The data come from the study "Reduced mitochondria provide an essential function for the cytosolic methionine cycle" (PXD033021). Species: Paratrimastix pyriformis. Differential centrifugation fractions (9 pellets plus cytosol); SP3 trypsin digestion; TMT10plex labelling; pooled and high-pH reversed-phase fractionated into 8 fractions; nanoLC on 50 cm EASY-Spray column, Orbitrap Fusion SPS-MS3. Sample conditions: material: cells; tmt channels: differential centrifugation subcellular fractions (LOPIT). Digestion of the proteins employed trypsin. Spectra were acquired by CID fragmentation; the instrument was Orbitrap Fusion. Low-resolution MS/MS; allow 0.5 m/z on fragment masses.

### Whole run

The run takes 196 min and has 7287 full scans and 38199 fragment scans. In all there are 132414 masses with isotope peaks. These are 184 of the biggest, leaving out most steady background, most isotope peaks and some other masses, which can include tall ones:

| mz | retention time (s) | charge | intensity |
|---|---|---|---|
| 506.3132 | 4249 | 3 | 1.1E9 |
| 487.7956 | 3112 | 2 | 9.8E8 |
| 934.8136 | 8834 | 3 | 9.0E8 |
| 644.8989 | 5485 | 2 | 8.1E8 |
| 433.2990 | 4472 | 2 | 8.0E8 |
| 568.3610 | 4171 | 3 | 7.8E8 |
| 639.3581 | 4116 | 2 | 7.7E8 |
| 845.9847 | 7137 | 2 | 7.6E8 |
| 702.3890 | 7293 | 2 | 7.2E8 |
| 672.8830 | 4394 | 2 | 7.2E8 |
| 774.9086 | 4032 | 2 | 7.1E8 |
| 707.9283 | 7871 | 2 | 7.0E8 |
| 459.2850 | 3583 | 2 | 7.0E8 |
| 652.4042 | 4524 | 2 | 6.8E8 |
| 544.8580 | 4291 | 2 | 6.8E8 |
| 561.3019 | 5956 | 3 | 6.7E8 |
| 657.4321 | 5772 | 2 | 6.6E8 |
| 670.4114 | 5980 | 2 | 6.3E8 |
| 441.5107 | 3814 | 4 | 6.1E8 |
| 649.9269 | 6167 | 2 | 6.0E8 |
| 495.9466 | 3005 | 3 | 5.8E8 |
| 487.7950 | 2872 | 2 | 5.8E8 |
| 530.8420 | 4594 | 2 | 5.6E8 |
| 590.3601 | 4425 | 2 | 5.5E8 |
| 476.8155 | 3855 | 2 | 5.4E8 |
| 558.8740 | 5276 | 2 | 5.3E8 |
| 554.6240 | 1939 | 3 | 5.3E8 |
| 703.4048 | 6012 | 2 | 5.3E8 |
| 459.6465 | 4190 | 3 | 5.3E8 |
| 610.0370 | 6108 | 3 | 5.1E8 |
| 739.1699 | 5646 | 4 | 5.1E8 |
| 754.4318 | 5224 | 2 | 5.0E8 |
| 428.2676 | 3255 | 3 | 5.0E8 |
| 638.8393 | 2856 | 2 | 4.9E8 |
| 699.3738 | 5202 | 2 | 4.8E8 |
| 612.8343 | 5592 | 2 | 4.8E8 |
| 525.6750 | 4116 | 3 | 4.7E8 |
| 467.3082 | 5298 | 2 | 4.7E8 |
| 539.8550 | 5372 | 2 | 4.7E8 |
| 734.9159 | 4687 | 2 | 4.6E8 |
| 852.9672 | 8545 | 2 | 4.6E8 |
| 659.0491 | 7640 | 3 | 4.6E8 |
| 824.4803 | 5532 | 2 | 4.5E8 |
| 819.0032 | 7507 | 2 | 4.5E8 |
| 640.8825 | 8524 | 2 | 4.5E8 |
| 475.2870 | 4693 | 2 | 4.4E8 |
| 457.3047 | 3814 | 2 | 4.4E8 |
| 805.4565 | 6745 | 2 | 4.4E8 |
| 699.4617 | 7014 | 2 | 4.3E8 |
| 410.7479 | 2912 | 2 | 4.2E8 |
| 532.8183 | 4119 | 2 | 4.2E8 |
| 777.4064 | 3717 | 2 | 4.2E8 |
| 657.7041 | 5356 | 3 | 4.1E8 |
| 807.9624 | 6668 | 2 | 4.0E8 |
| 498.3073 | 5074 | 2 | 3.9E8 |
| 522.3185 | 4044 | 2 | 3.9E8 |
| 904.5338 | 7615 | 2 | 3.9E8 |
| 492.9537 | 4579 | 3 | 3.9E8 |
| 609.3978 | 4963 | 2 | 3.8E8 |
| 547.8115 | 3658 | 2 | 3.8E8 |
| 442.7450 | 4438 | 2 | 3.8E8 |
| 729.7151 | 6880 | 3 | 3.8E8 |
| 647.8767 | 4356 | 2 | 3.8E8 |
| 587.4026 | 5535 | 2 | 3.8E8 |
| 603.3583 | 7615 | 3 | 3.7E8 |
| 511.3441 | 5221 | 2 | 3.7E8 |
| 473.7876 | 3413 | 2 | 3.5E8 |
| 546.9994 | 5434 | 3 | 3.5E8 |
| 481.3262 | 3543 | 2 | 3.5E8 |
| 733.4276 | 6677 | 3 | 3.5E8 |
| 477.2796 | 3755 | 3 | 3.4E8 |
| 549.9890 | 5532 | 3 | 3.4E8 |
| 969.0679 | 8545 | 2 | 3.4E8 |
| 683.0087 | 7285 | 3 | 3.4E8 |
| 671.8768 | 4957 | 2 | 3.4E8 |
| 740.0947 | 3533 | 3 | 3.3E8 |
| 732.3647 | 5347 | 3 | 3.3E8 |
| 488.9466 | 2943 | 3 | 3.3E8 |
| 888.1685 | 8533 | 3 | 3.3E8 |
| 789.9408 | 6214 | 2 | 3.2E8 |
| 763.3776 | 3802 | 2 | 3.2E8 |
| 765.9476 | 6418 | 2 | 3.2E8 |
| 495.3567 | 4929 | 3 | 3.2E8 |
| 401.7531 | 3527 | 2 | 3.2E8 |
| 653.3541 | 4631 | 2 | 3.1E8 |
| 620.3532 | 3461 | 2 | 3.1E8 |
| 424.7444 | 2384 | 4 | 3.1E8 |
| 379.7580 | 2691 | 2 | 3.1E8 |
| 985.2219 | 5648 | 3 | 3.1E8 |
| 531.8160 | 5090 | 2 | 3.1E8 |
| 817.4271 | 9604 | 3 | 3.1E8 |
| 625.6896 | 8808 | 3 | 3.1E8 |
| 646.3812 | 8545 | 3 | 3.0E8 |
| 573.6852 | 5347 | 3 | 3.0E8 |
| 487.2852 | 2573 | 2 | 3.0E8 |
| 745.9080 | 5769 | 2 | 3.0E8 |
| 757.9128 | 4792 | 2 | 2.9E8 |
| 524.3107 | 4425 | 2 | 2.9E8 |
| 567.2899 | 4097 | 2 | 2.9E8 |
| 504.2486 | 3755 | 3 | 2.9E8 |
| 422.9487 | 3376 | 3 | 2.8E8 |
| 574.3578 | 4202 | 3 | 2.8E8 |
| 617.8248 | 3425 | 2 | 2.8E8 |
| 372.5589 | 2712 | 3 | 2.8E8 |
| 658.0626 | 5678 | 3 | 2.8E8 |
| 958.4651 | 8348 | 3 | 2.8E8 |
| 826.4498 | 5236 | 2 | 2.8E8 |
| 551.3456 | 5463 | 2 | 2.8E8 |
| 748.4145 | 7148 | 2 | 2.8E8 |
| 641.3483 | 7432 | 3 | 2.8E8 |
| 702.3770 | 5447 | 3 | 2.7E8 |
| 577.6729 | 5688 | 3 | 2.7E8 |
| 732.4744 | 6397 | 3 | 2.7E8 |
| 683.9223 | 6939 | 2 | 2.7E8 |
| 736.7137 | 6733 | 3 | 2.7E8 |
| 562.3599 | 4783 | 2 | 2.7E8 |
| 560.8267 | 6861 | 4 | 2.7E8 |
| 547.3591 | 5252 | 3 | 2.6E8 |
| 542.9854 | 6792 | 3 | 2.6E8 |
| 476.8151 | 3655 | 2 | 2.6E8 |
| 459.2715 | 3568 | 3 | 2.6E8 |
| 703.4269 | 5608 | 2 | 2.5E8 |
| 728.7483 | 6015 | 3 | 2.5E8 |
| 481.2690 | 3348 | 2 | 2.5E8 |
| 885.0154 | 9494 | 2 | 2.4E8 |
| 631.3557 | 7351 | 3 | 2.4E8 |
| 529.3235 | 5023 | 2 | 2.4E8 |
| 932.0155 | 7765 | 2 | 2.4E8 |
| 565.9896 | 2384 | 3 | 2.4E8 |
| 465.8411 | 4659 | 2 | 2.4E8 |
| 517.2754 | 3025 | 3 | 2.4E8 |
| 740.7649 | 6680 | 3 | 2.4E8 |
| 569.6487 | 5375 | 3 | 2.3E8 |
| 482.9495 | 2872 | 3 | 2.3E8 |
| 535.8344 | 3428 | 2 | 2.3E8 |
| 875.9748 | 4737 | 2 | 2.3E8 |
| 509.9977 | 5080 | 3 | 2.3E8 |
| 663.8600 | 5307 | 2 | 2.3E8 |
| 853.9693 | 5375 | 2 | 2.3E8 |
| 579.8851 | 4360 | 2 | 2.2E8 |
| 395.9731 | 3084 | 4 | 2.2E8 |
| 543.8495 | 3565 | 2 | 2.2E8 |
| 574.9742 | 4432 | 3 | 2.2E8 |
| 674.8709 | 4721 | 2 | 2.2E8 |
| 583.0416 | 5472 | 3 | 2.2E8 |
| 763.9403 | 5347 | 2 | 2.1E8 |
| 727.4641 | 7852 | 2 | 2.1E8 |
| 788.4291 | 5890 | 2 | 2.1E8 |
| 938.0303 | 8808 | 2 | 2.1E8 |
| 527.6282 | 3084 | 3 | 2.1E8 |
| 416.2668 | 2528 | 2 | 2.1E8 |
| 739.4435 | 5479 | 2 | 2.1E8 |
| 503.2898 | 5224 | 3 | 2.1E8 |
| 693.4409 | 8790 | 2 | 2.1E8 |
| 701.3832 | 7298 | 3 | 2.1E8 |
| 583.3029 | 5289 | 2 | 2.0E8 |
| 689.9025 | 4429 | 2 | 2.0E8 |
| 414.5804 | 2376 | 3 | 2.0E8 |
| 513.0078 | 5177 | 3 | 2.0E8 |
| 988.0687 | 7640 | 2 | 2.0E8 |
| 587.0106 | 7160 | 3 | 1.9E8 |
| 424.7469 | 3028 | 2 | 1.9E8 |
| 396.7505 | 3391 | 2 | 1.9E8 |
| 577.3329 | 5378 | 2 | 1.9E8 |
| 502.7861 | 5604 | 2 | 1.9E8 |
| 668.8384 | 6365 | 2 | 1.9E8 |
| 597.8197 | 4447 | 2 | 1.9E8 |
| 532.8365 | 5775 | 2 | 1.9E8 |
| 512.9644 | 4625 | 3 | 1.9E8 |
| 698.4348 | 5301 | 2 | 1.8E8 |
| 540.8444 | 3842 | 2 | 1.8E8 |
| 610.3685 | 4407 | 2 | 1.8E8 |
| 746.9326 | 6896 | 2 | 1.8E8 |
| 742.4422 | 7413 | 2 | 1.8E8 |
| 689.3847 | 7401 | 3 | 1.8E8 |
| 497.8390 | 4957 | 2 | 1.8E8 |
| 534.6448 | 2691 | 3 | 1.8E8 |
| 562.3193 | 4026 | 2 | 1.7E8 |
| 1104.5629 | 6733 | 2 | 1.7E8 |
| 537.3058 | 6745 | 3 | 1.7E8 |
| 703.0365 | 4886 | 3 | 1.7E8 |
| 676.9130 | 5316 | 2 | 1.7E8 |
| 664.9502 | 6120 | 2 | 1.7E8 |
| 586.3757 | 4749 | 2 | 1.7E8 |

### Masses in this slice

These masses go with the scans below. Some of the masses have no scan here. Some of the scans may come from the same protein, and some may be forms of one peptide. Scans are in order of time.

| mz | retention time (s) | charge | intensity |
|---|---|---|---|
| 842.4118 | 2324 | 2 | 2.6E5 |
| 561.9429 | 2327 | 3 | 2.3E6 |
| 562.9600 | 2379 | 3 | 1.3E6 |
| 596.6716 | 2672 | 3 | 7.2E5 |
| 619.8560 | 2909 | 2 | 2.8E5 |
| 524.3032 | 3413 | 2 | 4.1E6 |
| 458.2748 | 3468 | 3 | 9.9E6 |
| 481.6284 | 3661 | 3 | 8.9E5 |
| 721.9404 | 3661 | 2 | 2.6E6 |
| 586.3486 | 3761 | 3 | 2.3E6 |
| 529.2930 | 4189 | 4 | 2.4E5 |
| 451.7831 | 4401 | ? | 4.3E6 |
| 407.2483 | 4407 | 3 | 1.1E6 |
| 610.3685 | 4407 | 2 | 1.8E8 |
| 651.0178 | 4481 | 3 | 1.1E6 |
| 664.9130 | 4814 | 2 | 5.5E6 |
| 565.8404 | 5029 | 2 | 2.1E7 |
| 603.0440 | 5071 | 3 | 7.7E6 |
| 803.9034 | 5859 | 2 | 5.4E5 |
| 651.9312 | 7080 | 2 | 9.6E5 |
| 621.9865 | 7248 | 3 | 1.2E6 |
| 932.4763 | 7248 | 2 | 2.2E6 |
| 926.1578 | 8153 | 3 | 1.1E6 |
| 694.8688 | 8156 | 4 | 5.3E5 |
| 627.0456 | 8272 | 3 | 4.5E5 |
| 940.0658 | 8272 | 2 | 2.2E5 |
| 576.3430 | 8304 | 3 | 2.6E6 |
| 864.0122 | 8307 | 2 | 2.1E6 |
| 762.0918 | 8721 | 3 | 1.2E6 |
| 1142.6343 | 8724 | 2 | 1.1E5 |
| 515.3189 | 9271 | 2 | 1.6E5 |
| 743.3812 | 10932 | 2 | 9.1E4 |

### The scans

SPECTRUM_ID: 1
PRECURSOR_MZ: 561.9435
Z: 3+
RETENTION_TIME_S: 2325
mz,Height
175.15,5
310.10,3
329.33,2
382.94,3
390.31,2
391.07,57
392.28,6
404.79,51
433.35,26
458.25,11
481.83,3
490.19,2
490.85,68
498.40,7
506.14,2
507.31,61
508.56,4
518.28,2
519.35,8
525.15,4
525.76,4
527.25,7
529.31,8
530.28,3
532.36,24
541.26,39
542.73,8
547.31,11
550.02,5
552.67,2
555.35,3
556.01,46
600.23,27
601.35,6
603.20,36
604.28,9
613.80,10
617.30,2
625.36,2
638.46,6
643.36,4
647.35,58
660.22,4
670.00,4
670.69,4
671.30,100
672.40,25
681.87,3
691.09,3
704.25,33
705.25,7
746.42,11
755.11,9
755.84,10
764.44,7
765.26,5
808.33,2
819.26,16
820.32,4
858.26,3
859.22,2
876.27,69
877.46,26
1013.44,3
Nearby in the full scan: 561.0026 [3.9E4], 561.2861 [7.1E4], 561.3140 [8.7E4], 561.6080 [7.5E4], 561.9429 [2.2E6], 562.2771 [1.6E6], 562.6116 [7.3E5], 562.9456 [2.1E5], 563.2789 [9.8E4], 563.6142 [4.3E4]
Candidates, best first:
1. [+229.1629]-VEAAAHGDTPDSER - 0.99
Protein: Serine/threonine-protein phosphatase PP1 isozyme 9 (PAPYR_125, A0ABQ8UUX6)
Explained peaks: b5+ (671.30), y8+ (876.27), b8++ (490.85), y9++ (507.31), b11++ (647.35), y3+ (391.07), b6++ (404.79), parent-H2O+++ (556.01), b9++ (541.26), y5+ (603.20), y6+ (704.25), b4+ (600.23), y8+ isotope (877.46), b7++ (433.35), b5+ isotope (672.40), b9-H2O++ (532.36), y7+ (819.26), b2+ (458.25), b13-H2O++ (746.42), y12++ (613.80), b13++ (755.84), y5+ isotope (604.28), y10++ (542.73), b3+ (529.31), y6+ isotope (705.25), b4+ isotope (601.35), y1+ (175.15), y7+ isotope (820.32), a5+ (643.36), y9+ (1013.44), y8-H2O+ (858.26), b3+ isotope (530.28), y4+ (506.14), b6+ (808.33), y8-H2O+ isotope (859.22)

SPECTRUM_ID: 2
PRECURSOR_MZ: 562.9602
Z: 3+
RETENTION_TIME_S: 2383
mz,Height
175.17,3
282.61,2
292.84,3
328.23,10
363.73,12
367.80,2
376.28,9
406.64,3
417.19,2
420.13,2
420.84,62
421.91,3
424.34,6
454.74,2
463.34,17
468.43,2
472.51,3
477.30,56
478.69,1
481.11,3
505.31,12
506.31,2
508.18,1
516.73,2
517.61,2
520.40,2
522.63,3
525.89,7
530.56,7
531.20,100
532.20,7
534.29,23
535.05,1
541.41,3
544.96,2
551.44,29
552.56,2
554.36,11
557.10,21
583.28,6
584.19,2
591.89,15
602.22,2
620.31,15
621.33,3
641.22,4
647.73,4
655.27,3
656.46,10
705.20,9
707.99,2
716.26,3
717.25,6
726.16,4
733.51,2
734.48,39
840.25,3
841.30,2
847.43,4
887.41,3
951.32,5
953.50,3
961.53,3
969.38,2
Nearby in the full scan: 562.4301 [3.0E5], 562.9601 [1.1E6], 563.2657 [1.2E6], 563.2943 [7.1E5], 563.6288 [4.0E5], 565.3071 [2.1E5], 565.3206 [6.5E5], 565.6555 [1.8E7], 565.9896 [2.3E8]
Candidates, best first:
1. [+229.1629]-GHC[+57.0215]AANINDEK[+229.1629] - 0.99
Protein: Serine/threonine-protein phosphatase PP1 isozyme 9 (PAPYR_125, A0ABQ8UUX6)
Explained peaks: b6++ (420.84), b7++ (477.30), y4+ (734.48), b8++ (534.29), parent-H2O+++ (557.10), b9++ (591.89), y3+ (620.31), y2+ (505.31), b5++ (363.73), b4++ (328.23), b10++ (656.46), y1+ (376.28), y5+ (847.43), y3+ isotope (621.33), b4+ (655.27), b3++ (292.84), y6+ (961.53), b7+ (953.50), y4++ (367.80), y2+ isotope (506.31)

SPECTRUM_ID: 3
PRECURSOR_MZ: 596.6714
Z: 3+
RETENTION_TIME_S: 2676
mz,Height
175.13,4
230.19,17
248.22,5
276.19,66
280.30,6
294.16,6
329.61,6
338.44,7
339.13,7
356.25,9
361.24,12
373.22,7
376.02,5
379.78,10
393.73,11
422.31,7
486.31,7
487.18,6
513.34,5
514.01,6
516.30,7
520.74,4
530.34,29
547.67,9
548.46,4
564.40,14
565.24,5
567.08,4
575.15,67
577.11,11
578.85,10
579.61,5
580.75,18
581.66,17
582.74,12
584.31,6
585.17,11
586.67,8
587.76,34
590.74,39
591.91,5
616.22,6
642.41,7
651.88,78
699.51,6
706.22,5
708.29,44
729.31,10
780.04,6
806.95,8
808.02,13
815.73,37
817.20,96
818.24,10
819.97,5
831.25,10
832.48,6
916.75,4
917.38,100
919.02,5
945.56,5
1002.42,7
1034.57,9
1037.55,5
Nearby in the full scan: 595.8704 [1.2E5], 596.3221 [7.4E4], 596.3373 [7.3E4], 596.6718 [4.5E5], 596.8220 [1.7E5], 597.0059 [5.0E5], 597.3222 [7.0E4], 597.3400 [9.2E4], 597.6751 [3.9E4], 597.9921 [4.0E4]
Candidates, best first:
1. [+229.1629]-K[+229.1629]AQGSEENLPTR - 0.99
Protein: Nucleolar MIF4G domain-containing protein 1 (PAPYR_12533, A0ABQ8U1R6)
Explained peaks: b8++ (651.88), y2+ (276.19), b9++ (708.29), parent-H2O+++ (590.74), b6++ (530.34), b3++ (393.73), y6+ (729.31), y3-NH3+ or y6-H2O++ (356.25), y9+ (1002.42), b4++ (422.31), y3+ (373.22), y4+ (486.31), y8+ (945.56), y1+ (175.13)

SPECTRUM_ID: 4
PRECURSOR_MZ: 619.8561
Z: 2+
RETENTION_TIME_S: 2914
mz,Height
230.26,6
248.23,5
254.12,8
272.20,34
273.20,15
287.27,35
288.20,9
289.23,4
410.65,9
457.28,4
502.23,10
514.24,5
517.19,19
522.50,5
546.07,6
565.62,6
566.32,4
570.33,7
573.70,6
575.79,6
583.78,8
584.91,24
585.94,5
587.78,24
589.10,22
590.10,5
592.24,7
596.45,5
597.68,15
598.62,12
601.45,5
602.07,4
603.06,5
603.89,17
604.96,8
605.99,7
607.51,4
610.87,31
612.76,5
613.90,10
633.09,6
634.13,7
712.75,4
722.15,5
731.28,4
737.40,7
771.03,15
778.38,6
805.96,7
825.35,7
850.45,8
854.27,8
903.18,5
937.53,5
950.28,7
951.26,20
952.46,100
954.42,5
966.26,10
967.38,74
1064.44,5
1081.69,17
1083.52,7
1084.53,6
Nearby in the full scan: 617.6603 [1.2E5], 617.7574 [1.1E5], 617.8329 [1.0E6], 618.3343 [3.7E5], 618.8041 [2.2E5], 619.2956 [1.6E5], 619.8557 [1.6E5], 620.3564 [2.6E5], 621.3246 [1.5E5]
Candidates, best first:
1. [+229.1629]-GTNPGPTPIR - 0.95
Protein: Uncharacterized protein (PAPYR_5601, A0ABQ8UK89)
Explained peaks: y9+ (952.46), b1+ (287.27), parent-H2O++ (610.87), b8+ (951.26), b3+ (502.23), b7+ (854.27), y7+ (737.40), b9+ (1064.44), y5-NH3+ (566.32)

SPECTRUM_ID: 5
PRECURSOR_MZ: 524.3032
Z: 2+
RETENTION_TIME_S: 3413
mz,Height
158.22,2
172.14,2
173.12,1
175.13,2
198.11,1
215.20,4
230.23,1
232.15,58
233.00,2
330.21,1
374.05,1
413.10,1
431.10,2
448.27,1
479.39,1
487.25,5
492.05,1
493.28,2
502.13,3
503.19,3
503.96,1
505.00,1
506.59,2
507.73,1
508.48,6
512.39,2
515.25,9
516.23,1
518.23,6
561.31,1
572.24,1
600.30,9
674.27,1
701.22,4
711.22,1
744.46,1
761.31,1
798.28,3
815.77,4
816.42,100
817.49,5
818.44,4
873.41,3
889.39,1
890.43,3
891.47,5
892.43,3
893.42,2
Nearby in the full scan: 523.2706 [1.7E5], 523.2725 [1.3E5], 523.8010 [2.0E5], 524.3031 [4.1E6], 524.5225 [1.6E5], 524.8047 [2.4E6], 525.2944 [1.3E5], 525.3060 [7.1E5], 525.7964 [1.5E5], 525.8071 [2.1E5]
Candidates, best first:
1. [+229.1629]-GSLITDGR - 0.99
Protein: Carbohydrate kinase family protein (PAPYR_4994, A0ABQ8UK58)
Explained peaks: b6+ (816.42), y2+ (232.15), b4+ (600.30), parent-H2O++ (515.25), b6+ isotope (817.49), b3+ (487.25), y2-NH3+ (215.20), b7+ (873.41), b6-H2O+ (798.28)

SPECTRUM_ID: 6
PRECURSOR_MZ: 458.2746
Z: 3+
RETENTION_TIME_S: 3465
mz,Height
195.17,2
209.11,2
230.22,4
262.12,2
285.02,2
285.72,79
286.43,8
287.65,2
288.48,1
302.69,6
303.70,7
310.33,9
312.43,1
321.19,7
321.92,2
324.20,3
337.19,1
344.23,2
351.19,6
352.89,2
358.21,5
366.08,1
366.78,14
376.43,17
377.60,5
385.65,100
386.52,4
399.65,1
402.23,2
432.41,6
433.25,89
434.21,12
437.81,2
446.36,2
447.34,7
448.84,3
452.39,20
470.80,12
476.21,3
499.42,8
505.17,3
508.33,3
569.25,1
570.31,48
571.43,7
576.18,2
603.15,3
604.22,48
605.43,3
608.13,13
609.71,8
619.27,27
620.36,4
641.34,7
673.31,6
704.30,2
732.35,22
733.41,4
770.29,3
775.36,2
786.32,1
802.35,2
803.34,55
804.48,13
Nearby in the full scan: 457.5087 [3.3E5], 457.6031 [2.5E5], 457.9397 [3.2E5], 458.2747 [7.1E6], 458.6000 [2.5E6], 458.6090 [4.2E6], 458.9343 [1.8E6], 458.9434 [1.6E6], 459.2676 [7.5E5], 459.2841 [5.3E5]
Candidates, best first:
1. [+229.1629]-QFNLAHGK[+229.1629] - 0.99
Protein: 25.3 kDa vesicle transport protein (PAPYR_937, A0ABQ8UT58)
Explained peaks: y2+ (433.25), y3++ (285.72), b5+ (803.34), y3+ (570.31), b3+ (619.27), b4+ (732.35), parent-H2O+++ (452.39), b4++ (366.78), b5+ isotope (804.48), b6++ (470.80), y2+ isotope (434.21), b3++ (310.33), y3+ isotope (571.43), y4+ (641.34), y4++ (321.19), b4+ isotope (733.41), b3+ isotope (620.36), y7++ (508.33), b2+ (505.17)

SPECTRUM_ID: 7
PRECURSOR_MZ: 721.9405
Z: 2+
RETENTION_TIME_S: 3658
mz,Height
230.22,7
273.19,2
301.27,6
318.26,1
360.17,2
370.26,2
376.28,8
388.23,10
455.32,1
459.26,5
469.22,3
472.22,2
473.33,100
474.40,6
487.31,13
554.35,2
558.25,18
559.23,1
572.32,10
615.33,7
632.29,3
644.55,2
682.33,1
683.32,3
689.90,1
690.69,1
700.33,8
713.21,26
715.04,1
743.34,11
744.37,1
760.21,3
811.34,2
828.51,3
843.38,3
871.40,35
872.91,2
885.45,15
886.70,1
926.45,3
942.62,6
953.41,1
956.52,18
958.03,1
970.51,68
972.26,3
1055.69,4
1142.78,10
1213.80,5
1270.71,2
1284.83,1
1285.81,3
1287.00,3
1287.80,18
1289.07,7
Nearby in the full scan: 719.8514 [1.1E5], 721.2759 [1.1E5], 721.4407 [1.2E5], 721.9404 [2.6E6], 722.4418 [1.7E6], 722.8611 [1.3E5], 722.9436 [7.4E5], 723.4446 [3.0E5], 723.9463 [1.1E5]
Candidates, best first:
1. [+229.1629]-ASVAGQQVPK[+229.1629] - 0.99
Protein: Serine/threonine-protein phosphatase PP1 isozyme 9 (PAPYR_125, A0ABQ8UUX6)
Explained peaks: y2+ (473.33), b8+ (970.51), b7+ (871.40), parent-H2O++ (713.21), y7+ (956.52), b4+ (558.25), y6+ (885.45), b3+ (487.31), b6+ (743.34), b2+ (388.23), y3+ (572.32), y9+ (1142.78), y1+ (376.28), y4+ (700.33), b5+ (615.33), y2+ isotope (474.40), b1+ (301.27), a3+ (459.26), y8+ (1055.69), y5+ (828.51), y4-NH3+ (683.32), b3-H2O+ (469.22), a7+ (843.38), a1+ (273.19), y3-H2O+ (554.35), a2+ (360.17), b6+ isotope (744.37), y2-H2O+ (455.32), b4+ isotope (559.23)

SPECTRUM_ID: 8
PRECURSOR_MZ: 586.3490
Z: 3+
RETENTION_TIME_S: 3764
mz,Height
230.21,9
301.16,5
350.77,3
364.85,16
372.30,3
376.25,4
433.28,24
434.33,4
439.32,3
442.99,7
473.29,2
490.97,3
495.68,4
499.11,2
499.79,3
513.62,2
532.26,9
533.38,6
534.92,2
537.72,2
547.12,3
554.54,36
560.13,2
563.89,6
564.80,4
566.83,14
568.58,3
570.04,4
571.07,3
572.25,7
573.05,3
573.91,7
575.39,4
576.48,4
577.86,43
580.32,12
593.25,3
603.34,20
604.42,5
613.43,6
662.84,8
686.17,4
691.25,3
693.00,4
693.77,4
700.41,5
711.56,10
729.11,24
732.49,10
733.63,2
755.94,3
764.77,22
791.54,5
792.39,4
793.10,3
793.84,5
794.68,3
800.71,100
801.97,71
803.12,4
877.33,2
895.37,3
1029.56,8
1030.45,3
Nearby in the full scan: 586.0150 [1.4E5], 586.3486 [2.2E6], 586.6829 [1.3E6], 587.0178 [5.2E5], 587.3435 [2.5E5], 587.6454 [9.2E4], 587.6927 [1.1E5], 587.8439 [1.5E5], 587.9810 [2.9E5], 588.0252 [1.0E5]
Candidates, best first:
1. [+229.1629]-AAAERPSIEAVGK[+229.1629] - 0.99
Protein: Beta-glucan synthesis-associated (PAPYR_12038, A0ABQ8U817)
Explained peaks: b9++ (577.86), y2+ (433.28), y12++ (729.11), y4+ (603.34), b5++ (364.85), parent-H2O+++ (580.32), y5+ (732.49), y3+ (532.26), y8+ (1029.56), b11++ (662.84), b4+ (572.25), b10++ (613.43), y4+ isotope (604.42), b1+ (301.16), y2+ isotope (434.33), y1+ (376.25), b4+ isotope (573.05), b2+ (372.30), y8+ isotope (1030.45), y5+ isotope (733.63)

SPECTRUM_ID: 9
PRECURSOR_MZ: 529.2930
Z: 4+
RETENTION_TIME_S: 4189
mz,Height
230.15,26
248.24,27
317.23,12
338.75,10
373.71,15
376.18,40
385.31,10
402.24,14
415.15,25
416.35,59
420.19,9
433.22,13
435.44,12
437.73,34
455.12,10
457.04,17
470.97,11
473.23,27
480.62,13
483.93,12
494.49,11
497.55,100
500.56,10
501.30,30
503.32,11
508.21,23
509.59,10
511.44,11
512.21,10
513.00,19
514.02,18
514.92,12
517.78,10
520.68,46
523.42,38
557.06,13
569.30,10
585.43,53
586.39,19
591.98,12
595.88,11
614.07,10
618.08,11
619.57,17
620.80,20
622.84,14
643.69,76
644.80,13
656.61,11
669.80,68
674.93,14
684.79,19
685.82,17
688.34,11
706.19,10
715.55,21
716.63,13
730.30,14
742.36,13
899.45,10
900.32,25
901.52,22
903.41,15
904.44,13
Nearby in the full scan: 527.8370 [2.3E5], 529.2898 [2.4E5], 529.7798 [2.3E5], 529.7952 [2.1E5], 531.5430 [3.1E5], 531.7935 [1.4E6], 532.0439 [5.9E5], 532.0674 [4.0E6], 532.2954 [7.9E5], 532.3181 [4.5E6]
Candidates, best first:
1. [+229.1629]-MAGGEAGAAPGIAHHLAVVR - 0.55
2. anything else - 0.45
Protein: Myb-like domain-containing protein (PAPYR_1903, A0ABQ8UVJ3), if the peptide is right
Explained peaks: y7++ (416.35), y11++ or y19+++ (585.43), y12++ (620.80), y13++ (656.61)

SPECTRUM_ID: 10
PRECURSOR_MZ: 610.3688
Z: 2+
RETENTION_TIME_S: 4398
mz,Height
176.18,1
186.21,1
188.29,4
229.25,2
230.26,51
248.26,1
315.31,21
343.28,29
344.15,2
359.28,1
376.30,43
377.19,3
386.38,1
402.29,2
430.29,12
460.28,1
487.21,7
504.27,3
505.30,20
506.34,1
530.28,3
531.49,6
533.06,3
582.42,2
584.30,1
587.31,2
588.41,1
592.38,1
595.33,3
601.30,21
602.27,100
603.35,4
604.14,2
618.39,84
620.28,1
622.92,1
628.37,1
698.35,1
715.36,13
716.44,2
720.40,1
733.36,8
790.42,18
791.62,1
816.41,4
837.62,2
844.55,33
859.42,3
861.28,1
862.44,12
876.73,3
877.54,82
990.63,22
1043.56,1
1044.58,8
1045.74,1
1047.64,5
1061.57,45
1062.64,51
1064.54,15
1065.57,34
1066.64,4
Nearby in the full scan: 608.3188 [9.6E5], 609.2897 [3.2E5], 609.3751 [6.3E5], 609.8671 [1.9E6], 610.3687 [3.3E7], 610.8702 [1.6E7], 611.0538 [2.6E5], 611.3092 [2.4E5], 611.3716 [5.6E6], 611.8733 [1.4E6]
Candidates, best first:
1. [+229.1629]-ISGDLEK[+229.1629] - 0.99
Protein: Translocon-associated protein subunit gamma (PAPYR_2080, A0ABQ8UQS2)
Explained peaks: b4+ (602.27), y3+ (618.39), y6+ (877.54), y1+ (376.30), b6+ (844.55), b1+ (343.28), parent-H2O++ (601.30), a1+ (315.31), y2+ (505.30), y5+ (790.42), b5+ (715.36), b2+ (430.29), y4+ (733.36), b4+ isotope (603.35), a6+ (816.41), y1+ isotope (377.19), y6-H2O+ (859.42), a2+ (402.29), y2+ isotope (506.34)

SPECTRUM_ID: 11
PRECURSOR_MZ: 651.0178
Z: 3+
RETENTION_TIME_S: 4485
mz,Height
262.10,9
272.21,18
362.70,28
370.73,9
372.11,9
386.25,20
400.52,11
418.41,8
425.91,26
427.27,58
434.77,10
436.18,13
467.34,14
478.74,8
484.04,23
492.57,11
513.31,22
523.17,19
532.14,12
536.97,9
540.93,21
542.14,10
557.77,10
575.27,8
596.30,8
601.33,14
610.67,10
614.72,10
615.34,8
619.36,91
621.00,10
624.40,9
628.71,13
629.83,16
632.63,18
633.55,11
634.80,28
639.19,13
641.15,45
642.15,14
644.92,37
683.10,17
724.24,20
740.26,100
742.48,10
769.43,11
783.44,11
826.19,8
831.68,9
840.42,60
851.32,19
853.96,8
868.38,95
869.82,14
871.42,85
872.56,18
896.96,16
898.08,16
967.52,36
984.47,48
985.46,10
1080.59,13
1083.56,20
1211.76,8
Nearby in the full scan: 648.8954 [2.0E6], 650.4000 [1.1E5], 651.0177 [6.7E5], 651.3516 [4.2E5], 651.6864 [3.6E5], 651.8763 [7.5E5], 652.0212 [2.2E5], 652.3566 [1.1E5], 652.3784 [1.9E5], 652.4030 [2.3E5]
Candidates, best first:
1. [+229.1629]-GILQTELVQGC[+57.0215]HNPR - 0.99
Protein: Myb-like domain-containing protein (PAPYR_1903, A0ABQ8UVJ3)
Explained peaks: y6+ (740.26), y7+ (868.38), b6+ (871.42), b13++ (840.42), b7+ (984.47), b4+ (641.15), parent-H2O+++ (644.92), y8+ (967.52), b10++ (634.80), y8++ or b7-H2O++ (484.04), b3+ (513.31), y9++ (540.93), b8+ (1083.56), y3+ (386.25), y4+ (523.17), b6+ isotope (872.56), y2+ (272.21), y5+ (683.10), b4+ isotope (642.15), y9+ (1080.59), b12++ (783.44), b7+ isotope (985.46), b5+ (742.48), y7++ (434.77), y6++ (370.73), b4-NH3+ (624.40), y4++ (262.10), b9+ (1211.76)

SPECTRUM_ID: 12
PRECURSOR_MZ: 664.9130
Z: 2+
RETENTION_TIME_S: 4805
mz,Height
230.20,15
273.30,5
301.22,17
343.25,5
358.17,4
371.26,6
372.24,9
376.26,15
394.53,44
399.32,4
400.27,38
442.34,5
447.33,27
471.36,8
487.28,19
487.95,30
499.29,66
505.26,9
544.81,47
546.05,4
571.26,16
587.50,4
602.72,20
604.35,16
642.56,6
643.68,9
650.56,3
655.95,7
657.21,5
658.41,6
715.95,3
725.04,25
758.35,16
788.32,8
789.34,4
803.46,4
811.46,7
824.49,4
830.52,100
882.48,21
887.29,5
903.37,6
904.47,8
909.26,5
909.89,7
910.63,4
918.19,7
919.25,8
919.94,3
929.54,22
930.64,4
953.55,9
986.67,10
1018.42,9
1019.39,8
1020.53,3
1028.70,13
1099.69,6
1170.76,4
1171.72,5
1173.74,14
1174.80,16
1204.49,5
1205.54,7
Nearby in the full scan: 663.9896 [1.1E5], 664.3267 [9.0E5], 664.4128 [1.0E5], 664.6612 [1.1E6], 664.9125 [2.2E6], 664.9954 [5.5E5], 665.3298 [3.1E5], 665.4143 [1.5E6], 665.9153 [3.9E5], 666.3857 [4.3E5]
Candidates, best first:
1. [+229.1629]-AVVPEVEK[+229.1629] - 0.99
Protein: Nucleolar MIF4G domain-containing protein 1 (PAPYR_12533, A0ABQ8U1R6)
Explained peaks: y5+ (830.52), b3+ (499.29), b2+ (400.27), y6+ (929.54), y2-H2O+ (487.28), b1+ (301.22), y3+ (604.35), y1+ (376.26), y7+ (1028.70), b7+ (953.55), a2+ (372.24), y2+ (505.26), a3+ (471.36), parent-H2O++ (655.95), a1+ (273.30), y6+ isotope (930.64), b6+ (824.49)

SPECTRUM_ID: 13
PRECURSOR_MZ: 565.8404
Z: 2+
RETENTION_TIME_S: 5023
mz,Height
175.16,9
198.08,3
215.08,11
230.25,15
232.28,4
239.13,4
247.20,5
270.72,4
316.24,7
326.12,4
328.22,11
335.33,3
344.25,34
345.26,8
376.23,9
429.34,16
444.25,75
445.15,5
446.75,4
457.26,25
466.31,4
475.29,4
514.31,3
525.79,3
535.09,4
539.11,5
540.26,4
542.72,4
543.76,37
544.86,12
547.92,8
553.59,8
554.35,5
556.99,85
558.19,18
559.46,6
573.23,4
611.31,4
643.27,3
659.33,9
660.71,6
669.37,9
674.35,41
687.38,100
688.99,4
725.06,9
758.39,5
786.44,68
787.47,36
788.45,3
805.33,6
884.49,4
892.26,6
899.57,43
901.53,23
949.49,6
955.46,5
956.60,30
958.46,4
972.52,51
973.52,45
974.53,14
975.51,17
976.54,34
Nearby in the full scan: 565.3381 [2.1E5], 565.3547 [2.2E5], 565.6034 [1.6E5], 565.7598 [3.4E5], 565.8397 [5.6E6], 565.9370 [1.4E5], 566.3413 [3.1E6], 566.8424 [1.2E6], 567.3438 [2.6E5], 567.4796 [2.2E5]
Candidates, best first:
1. [+229.1629]-NITEVLGR - 0.99
Protein: 25.3 kDa vesicle transport protein (PAPYR_937, A0ABQ8UT58)
Explained peaks: b4+ (687.38), parent-H2O++ (556.99), y4+ (444.25), b5+ (786.44), b6+ (899.57), y6+ (674.35), y7+ (787.47), b1+ (344.25), b7+ (956.60), b2+ (457.26), a2+ (429.34), y3-NH3+ (328.22), y2-NH3+ (215.08), y1+ (175.16), b4-H2O+ (669.37), y3+ (345.26), a1+ (316.24), y4+ isotope (445.15), y2+ (232.28), y7+ isotope (788.45)

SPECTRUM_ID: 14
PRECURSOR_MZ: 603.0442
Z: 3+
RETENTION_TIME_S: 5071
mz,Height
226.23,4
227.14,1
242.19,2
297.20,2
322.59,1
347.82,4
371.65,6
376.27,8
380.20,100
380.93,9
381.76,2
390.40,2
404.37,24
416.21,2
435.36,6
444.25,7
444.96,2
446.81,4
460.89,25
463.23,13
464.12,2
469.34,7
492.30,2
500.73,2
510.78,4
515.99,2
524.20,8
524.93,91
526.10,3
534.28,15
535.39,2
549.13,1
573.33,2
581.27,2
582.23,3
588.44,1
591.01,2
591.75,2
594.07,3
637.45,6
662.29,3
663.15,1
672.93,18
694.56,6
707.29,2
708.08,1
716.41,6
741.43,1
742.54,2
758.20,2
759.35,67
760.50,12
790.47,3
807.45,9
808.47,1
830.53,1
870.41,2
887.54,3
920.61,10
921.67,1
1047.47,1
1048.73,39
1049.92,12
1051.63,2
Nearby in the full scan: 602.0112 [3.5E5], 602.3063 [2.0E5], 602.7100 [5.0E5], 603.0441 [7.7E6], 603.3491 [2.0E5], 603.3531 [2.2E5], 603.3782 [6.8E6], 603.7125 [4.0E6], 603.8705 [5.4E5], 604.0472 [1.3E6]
Candidates, best first:
1. [+229.1629]-HTILLLQPQASK[+229.1629] - 0.99
Protein: Enhancer of rudimentary family protein (PAPYR_3763, A0ABQ8ULH1)
Explained peaks: y5++ (380.20), b7++ (524.93), y5+ (759.35), b7+ (1048.73), b6++ (460.89), b5++ (404.37), b10++ (672.93), y3+ (534.28), y2+ (463.23), y5+ isotope (760.50), b7+ isotope (1049.92), b6+ (920.61), b5+ (807.45), y1+ (376.27), y6++ (444.25), y6-H2O++ (435.36), b11++ (716.41), b9++ (637.45), b4+ (694.56), b4++ (347.82), y6+ (887.54), y4+ (662.29), b8++ (573.33), b3+ (581.27), y2+ isotope (464.12), y3+ isotope (535.39), b5+ isotope (808.47), y4+ isotope (663.15), b6+ isotope (921.67)

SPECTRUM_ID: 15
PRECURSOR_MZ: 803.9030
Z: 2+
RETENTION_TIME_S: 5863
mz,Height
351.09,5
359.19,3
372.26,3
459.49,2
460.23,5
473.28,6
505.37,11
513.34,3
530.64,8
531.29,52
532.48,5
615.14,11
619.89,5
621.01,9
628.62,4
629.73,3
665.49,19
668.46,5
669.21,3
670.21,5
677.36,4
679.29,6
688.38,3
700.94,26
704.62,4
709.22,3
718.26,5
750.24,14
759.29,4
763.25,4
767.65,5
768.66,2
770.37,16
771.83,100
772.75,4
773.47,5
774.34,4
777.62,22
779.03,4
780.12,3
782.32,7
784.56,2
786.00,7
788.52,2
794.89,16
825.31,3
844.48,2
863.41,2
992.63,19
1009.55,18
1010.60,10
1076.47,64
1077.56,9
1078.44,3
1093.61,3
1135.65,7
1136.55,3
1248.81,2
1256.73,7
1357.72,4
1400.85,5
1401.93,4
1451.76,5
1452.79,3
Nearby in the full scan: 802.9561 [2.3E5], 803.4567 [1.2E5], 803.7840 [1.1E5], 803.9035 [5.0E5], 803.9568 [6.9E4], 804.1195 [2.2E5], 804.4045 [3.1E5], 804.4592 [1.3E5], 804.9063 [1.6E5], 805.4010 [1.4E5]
Candidates, best first:
1. [+229.1629]-ETAPPGPITYTC[+57.0215]A - 0.99
Protein: Enhancer of rudimentary family protein (PAPYR_3763, A0ABQ8ULH1)
Explained peaks: y10+ (1076.47), b3+ (531.29), b8+ (992.63), parent-H2O++ (794.89), y5+ (615.14), y10+ isotope (1077.56), b10+ (1256.73), b6+ (782.32), b3+ isotope (532.48), y3+ (351.09), b2+ (460.23), b11+ (1357.72), b3-H2O+ (513.34), b9+ (1093.61), b1+ (359.19), y7+ (825.31)

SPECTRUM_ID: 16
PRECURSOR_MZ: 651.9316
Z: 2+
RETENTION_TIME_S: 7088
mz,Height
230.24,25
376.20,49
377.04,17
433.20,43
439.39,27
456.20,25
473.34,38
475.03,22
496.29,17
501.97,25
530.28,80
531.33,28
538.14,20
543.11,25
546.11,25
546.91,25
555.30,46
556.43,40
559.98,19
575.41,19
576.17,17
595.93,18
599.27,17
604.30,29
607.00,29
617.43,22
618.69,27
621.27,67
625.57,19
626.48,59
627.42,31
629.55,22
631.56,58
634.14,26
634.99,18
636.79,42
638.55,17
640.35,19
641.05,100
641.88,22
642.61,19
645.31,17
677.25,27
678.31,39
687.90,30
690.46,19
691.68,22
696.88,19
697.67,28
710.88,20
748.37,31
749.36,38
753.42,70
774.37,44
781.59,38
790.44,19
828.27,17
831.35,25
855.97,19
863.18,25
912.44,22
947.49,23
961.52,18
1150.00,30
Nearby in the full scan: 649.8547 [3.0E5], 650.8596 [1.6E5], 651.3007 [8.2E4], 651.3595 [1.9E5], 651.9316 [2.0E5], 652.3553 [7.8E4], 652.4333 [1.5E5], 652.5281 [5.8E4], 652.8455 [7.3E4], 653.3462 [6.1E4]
Candidates, best first:
1. [+229.1629]-LLVAFGPK[+229.1629] - 0.90
Protein: Myb-like domain-containing protein (PAPYR_1903, A0ABQ8UVJ3)
Explained peaks: y3+ (530.28), b4+ (626.48), y1+ (376.20), b3+ (555.30), y2+ (473.34), b4+ isotope (627.42), y5+ (748.37), y3+ isotope (531.33), y4+ (677.25), b2+ or y2-NH3+ (456.20), y1+ isotope (377.04)

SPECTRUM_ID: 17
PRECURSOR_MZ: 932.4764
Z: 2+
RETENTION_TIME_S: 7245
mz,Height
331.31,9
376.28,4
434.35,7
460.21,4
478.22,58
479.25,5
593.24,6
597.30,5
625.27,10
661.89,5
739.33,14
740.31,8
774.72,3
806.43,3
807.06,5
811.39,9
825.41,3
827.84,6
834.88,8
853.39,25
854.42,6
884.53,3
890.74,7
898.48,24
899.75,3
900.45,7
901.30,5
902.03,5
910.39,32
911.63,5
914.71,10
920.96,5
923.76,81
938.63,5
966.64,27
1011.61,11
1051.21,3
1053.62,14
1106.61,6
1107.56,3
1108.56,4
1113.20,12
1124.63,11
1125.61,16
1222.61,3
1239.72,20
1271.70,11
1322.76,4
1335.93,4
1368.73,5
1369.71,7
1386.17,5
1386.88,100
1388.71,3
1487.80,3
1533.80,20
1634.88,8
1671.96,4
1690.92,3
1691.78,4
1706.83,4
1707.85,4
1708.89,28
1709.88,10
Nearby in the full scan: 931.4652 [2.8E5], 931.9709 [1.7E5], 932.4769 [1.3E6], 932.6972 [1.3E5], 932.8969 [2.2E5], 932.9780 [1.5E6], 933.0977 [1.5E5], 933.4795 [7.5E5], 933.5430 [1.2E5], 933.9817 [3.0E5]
Candidates, best first:
1. [+229.1629]-TFFNNISAFDTTTR - 0.99
Protein: Serine/threonine-protein phosphatase PP1 isozyme 9 (PAPYR_125, A0ABQ8UUX6)
Explained peaks: y12+ or b10+ (1386.88), parent-H2O++ (923.76), y4+ or b2+ (478.22), b6+ (966.64), b5+ (853.39), y8+ (898.48), y13+ (1533.80), y11+ (1239.72), y10+ (1125.61), b4+ (739.33), b7+ (1053.62), b9+ (1271.70), b8+ (1124.63), y9+ (1011.61), b3+ (625.27), b1+ (331.31), y7+ (811.39), y5+ (593.24), b8-H2O+ (1106.61), b5+ isotope (854.42), a3+ (597.30), a6+ (938.63), b13-H2O+ (1671.96), y10-NH3+ (1108.56), y11-NH3+ (1222.61), a5+ (825.41), b11+ (1487.80)

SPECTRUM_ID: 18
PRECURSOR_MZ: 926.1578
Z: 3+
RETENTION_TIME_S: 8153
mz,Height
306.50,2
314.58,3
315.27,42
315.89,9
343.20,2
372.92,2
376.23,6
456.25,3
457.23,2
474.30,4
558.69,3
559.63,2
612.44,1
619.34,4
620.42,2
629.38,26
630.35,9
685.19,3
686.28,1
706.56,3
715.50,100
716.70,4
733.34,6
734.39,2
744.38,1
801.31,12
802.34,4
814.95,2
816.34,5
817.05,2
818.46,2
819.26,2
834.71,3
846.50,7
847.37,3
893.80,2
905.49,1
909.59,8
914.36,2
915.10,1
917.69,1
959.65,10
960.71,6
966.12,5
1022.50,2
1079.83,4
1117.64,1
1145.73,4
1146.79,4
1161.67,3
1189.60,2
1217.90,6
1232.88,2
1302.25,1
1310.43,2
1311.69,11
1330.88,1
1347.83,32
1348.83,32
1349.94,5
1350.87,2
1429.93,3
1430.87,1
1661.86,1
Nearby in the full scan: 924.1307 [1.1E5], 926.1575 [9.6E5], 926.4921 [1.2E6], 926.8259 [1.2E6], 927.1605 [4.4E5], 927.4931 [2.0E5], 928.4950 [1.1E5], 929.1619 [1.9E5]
Candidates, best first:
1. [+229.1629]-LLYNLLWSDPSEQEDDPRK[+229.1629] - 0.99
Protein: Serine/threonine-protein phosphatase PP1 isozyme 9 (PAPYR_125, A0ABQ8UUX6)
Explained peaks: y10++ (715.50), a1+ (315.27), b9+ isotope (1348.83), b9+ (1347.83), y3+ (629.38), b6+ or b14++ (959.65), y3+ isotope (630.35), y13++ (909.59), b5+ (846.50), b4+ (733.34), y1+ (376.23), y14++ (966.12), y12++ (816.34), b7+ (1145.73), b3+ (619.34), b7+ isotope (1146.79), y7++ (558.69), b5+ isotope (847.37), b2+ (456.25), a5+ (818.46), y15++ (1022.50), b4+ isotope (734.39), b1+ (343.20), b3+ isotope (620.42), y4+ (744.38)

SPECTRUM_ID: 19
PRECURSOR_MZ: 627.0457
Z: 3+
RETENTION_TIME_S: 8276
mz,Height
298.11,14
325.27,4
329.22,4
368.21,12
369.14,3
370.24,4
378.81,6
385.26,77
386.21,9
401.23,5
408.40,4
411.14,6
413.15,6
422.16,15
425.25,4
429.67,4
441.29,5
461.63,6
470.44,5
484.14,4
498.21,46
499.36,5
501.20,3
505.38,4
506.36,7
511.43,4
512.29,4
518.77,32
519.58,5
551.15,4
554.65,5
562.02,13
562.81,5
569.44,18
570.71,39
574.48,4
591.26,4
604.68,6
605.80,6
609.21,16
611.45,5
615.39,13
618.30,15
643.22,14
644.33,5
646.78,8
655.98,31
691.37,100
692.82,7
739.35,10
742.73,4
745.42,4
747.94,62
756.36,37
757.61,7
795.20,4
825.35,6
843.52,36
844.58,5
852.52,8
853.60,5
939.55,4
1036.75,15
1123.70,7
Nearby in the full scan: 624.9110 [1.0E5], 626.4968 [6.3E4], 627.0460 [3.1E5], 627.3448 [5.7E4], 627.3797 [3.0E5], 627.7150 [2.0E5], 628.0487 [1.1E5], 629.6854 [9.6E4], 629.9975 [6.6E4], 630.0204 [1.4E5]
Candidates, best first:
1. [+229.1629]-AALSALSPAELGALPIR - 0.99
Protein: Myb-like domain-containing protein (PAPYR_1903, A0ABQ8UVJ3)
Explained peaks: b13++ (691.37), y3+ (385.26), b14++ (747.94), y4+ (498.21), b10++ (570.71), b6+ (756.36), b7+ (843.52), y10++ (518.77), b12++ (655.98), y5+ (569.44), y10+ (1036.75), b5+ (643.22), a5+ (615.39), b10-H2O++ (562.02), y3-NH3+ (368.21), y7+ (739.35), y3+ isotope (386.21), y11+ (1123.70), b9++ (506.36), b5+ isotope (644.33), y9++ (470.44), b7+ isotope (844.58), y4+ isotope (499.36), y9+ (939.55), y3-NH3+ isotope (369.14)

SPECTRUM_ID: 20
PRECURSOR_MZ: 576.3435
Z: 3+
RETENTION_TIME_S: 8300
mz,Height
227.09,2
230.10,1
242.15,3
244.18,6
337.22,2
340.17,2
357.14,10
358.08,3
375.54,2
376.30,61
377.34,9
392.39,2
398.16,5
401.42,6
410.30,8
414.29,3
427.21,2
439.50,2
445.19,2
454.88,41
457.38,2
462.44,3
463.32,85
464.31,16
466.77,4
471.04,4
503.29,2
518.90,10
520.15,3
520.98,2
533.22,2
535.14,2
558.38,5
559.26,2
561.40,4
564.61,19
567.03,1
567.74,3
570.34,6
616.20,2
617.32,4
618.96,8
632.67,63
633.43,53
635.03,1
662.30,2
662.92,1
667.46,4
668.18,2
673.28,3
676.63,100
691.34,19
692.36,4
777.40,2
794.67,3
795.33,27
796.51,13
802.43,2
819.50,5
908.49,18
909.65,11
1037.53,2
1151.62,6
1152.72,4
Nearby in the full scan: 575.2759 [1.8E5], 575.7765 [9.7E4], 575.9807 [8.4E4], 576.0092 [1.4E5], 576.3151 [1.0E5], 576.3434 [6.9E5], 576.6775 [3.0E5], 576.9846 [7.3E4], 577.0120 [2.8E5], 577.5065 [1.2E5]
Candidates, best first:
1. [+229.1629]-LAFAYLQDLSK[+229.1629] - 0.99
Protein: 25.3 kDa vesicle transport protein (PAPYR_937, A0ABQ8UT58)
Explained peaks: b10++ (676.63), y2+ (463.32), b9++ (632.67), y1+ (376.30), b6++ (454.88), b5+ (795.33), y4+ (691.34), b6+ (908.49), y2+ isotope (464.31), b5+ isotope (796.51), b6+ isotope (909.65), b7++ (518.90), y1+ isotope (377.34), y5++ (410.30), b8+ (1151.62), b5++ (398.16), y3-H2O+ (558.38), y5+ (819.50), y4+ isotope (692.36), b8+ isotope (1152.72), b3+ (561.40), y6++ (466.77), b10-H2O++ (667.46), b2+ (414.29), y3-H2O+ isotope (559.26)

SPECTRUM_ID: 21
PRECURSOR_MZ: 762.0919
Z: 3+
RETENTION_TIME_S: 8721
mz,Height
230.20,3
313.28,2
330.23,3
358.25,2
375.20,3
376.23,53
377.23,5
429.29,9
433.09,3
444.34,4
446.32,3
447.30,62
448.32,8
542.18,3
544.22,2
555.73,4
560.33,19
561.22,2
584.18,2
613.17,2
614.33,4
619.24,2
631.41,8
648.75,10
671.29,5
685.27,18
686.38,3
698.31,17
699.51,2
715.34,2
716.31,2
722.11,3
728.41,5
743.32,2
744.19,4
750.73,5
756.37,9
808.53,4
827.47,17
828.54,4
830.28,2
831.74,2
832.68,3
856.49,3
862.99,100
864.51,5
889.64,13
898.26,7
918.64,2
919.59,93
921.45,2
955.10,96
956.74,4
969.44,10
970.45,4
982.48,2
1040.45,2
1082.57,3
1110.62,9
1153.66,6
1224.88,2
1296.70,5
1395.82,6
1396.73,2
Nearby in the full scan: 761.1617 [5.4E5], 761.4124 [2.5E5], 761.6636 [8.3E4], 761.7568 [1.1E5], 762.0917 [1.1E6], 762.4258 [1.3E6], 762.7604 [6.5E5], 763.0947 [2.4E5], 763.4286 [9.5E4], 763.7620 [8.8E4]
Candidates, best first:
1. [+229.1629]-VDGLAAPEGAWVEEALAK[+229.1629] - 0.99
Protein: Uncharacterized protein (PAPYR_9259, A0ABQ8UEF6)
Explained peaks: b15++ (862.99), b17++ (955.10), b16++ (919.59), y2+ (447.30), y1+ (376.23), y3+ (560.33), b5+ (685.27), b12++ (698.31), y6+ (889.64), b11++ (648.75), y17-H2O++ (969.44), b10+ (1110.62), y2-H2O+ (429.29), y4+ (631.41), y2+ isotope (448.32), b12+ (1395.82), b11+ (1296.70), a6+ (728.41), y1+ isotope (377.23), b2+ (444.34), b10++ (555.73), b5+ isotope (686.38), y1-H2O+ (358.25), y3+ isotope (561.22), b12+ isotope (1396.73), b8+ (982.48)

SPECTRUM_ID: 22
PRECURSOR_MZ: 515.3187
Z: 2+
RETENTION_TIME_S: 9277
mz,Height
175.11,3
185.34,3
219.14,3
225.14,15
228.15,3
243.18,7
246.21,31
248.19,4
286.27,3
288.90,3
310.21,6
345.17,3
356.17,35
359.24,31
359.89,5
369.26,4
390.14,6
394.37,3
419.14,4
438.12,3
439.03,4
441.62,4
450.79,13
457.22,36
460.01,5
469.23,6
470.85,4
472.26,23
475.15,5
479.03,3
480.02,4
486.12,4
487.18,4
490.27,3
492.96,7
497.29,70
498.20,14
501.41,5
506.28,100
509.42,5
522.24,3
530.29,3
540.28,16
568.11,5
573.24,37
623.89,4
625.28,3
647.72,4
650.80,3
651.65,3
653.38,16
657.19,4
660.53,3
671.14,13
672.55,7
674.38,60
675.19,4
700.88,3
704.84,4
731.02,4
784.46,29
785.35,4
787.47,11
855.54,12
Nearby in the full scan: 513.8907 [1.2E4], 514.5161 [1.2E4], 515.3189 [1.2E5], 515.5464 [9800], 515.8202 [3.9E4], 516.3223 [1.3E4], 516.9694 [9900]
Candidates, best first:
1. [+42.0106]-SILTTLIAR - 0.99
Protein: 25.3 kDa vesicle transport protein (PAPYR_937, A0ABQ8UT58)
Explained peaks: parent-H2O++ (506.28), y6+ (674.38), y5+ (573.24), b4+ (457.22), b3+ (356.17), y3+ (359.24), y2+ (246.21), b7+ (784.46), y4+ (472.26), b5-H2O+ (540.28), b6-H2O+ (653.38), b2-H2O+ (225.14), y8++ (450.79), b8+ (855.54), y7+ (787.47), b2+ (243.18), y6+ isotope (675.19), b7+ isotope (785.35), y1+ (175.11), y2-H2O+ (228.15), a5+ (530.29)

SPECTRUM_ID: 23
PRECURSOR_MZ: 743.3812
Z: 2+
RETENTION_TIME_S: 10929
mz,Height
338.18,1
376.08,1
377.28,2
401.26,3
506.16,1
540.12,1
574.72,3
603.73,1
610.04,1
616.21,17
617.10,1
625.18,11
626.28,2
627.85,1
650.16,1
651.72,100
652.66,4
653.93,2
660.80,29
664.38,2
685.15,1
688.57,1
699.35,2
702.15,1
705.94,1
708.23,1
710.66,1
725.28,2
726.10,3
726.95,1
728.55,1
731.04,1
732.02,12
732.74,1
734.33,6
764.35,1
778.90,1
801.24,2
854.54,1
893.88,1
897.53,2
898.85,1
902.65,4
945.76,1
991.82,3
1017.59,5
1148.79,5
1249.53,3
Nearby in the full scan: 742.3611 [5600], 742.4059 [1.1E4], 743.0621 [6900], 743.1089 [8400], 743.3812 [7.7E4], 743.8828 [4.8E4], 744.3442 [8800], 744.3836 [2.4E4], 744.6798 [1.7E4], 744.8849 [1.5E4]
Candidates, best first:
1. [+229.1629]-MVLDLTDMTAF - 0.90
Protein: Tubby protein (PAPYR_6549, A0ABQ8UF63)
Explained peaks: parent-H2O++ (734.33), b7+ (1017.59), b8+ (1148.79), b6+ (902.65), b9+ (1249.53)

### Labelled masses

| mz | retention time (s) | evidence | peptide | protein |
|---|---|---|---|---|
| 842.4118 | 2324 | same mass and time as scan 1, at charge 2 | [+229.1629]-VEAAAHGDTPDSER | Serine/threonine-protein phosphatase PP1 isozyme 9 (A0ABQ8UUX6) |
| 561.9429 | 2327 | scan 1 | [+229.1629]-VEAAAHGDTPDSER | Serine/threonine-protein phosphatase PP1 isozyme 9 (A0ABQ8UUX6) |
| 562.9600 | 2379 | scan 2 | [+229.1629]-GHC[+57.0215]AANINDEK[+229.1629] | Serine/threonine-protein phosphatase PP1 isozyme 9 (A0ABQ8UUX6) |
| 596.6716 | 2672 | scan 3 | [+229.1629]-K[+229.1629]AQGSEENLPTR | Nucleolar MIF4G domain-containing protein 1 (A0ABQ8U1R6) |
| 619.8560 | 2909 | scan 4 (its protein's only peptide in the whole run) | [+229.1629]-GTNPGPTPIR | Uncharacterized protein (A0ABQ8UK89) (rests on one peptide) |
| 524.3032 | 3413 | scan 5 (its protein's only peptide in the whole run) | [+229.1629]-GSLITDGR | Carbohydrate kinase family protein (A0ABQ8UK58) (rests on one peptide) |
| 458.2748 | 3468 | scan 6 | [+229.1629]-QFNLAHGK[+229.1629] | 25.3 kDa vesicle transport protein (A0ABQ8UT58) |
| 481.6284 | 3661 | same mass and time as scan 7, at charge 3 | [+229.1629]-ASVAGQQVPK[+229.1629] | Serine/threonine-protein phosphatase PP1 isozyme 9 (A0ABQ8UUX6) |
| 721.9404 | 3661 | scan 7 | [+229.1629]-ASVAGQQVPK[+229.1629] | Serine/threonine-protein phosphatase PP1 isozyme 9 (A0ABQ8UUX6) |
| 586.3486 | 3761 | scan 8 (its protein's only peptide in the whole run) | [+229.1629]-AAAERPSIEAVGK[+229.1629] | Beta-glucan synthesis-associated (A0ABQ8U817) (rests on one peptide) |
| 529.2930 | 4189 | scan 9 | [+229.1629]-MAGGEAGAAPGIAHHLAVVR (uncertain) | Myb-like domain-containing protein (A0ABQ8UVJ3), if the peptide is right |
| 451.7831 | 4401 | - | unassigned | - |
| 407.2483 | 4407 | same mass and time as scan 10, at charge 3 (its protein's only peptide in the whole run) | [+229.1629]-ISGDLEK[+229.1629] | Translocon-associated protein subunit gamma (A0ABQ8UQS2) (rests on one peptide) |
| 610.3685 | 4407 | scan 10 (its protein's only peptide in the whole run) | [+229.1629]-ISGDLEK[+229.1629] | Translocon-associated protein subunit gamma (A0ABQ8UQS2) (rests on one peptide) |
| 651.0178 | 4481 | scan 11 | [+229.1629]-GILQTELVQGC[+57.0215]HNPR | Myb-like domain-containing protein (A0ABQ8UVJ3) |
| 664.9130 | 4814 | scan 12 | [+229.1629]-AVVPEVEK[+229.1629] | Nucleolar MIF4G domain-containing protein 1 (A0ABQ8U1R6) |
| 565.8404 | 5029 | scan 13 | [+229.1629]-NITEVLGR | 25.3 kDa vesicle transport protein (A0ABQ8UT58) |
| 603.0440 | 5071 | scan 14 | [+229.1629]-HTILLLQPQASK[+229.1629] | Enhancer of rudimentary family protein (A0ABQ8ULH1) |
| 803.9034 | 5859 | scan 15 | [+229.1629]-ETAPPGPITYTC[+57.0215]A | Enhancer of rudimentary family protein (A0ABQ8ULH1) |
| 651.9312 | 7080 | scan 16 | [+229.1629]-LLVAFGPK[+229.1629] | Myb-like domain-containing protein (A0ABQ8UVJ3) |
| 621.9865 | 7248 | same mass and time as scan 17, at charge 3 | [+229.1629]-TFFNNISAFDTTTR | Serine/threonine-protein phosphatase PP1 isozyme 9 (A0ABQ8UUX6) |
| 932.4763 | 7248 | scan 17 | [+229.1629]-TFFNNISAFDTTTR | Serine/threonine-protein phosphatase PP1 isozyme 9 (A0ABQ8UUX6) |
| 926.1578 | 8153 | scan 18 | [+229.1629]-LLYNLLWSDPSEQEDDPRK[+229.1629] | Serine/threonine-protein phosphatase PP1 isozyme 9 (A0ABQ8UUX6) |
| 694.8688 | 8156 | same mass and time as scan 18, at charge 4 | [+229.1629]-LLYNLLWSDPSEQEDDPRK[+229.1629] | Serine/threonine-protein phosphatase PP1 isozyme 9 (A0ABQ8UUX6) |
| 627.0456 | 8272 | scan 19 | [+229.1629]-AALSALSPAELGALPIR | Myb-like domain-containing protein (A0ABQ8UVJ3) |
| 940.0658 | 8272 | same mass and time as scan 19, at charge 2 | [+229.1629]-AALSALSPAELGALPIR | Myb-like domain-containing protein (A0ABQ8UVJ3) |
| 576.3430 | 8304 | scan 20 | [+229.1629]-LAFAYLQDLSK[+229.1629] | 25.3 kDa vesicle transport protein (A0ABQ8UT58) |
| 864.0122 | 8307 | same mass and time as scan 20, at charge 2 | [+229.1629]-LAFAYLQDLSK[+229.1629] | 25.3 kDa vesicle transport protein (A0ABQ8UT58) |
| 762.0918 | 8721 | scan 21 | [+229.1629]-VDGLAAPEGAWVEEALAK[+229.1629] | Uncharacterized protein (A0ABQ8UEF6) |
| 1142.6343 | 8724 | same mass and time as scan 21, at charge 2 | [+229.1629]-VDGLAAPEGAWVEEALAK[+229.1629] | Uncharacterized protein (A0ABQ8UEF6) |
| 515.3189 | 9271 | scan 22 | [+42.0106]-SILTTLIAR | 25.3 kDa vesicle transport protein (A0ABQ8UT58) |
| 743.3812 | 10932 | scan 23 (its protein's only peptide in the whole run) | [+229.1629]-MVLDLTDMTAF | Tubby protein (A0ABQ8UF63) (rests on one peptide) |

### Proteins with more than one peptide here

- Scans 1, 2, 7, 17 and 18: 5 peptides of Serine/threonine-protein phosphatase PP1 isozyme 9 (PAPYR_125, A0ABQ8UUX6). These scans cover residues 63-76, 135-148, 167-177, 352-361 and 641-659 of its 875 residues.
- Scans 3 and 12: 2 peptides of Nucleolar MIF4G domain-containing protein 1 (PAPYR_12533, A0ABQ8U1R6). These scans cover residues 11-22 and 762-769 of its 853 residues.
- Scans 6, 13, 20 and 22: 4 peptides of 25.3 kDa vesicle transport protein (PAPYR_937, A0ABQ8UT58). These scans cover residues 2-10, 82-100 and 150-157 of its 215 residues.
- Scans 11, 16 and 19: 3 peptides of Myb-like domain-containing protein (PAPYR_1903, A0ABQ8UVJ3). These scans cover residues 252-268, 518-532 and 1678-1685 of its 2915 residues. Scan 9 may belong here too.
- Scans 14 and 15: 2 peptides of Enhancer of rudimentary family protein (PAPYR_3763, A0ABQ8ULH1). These scans cover residues 11-22 and 50-62 of its 164 residues.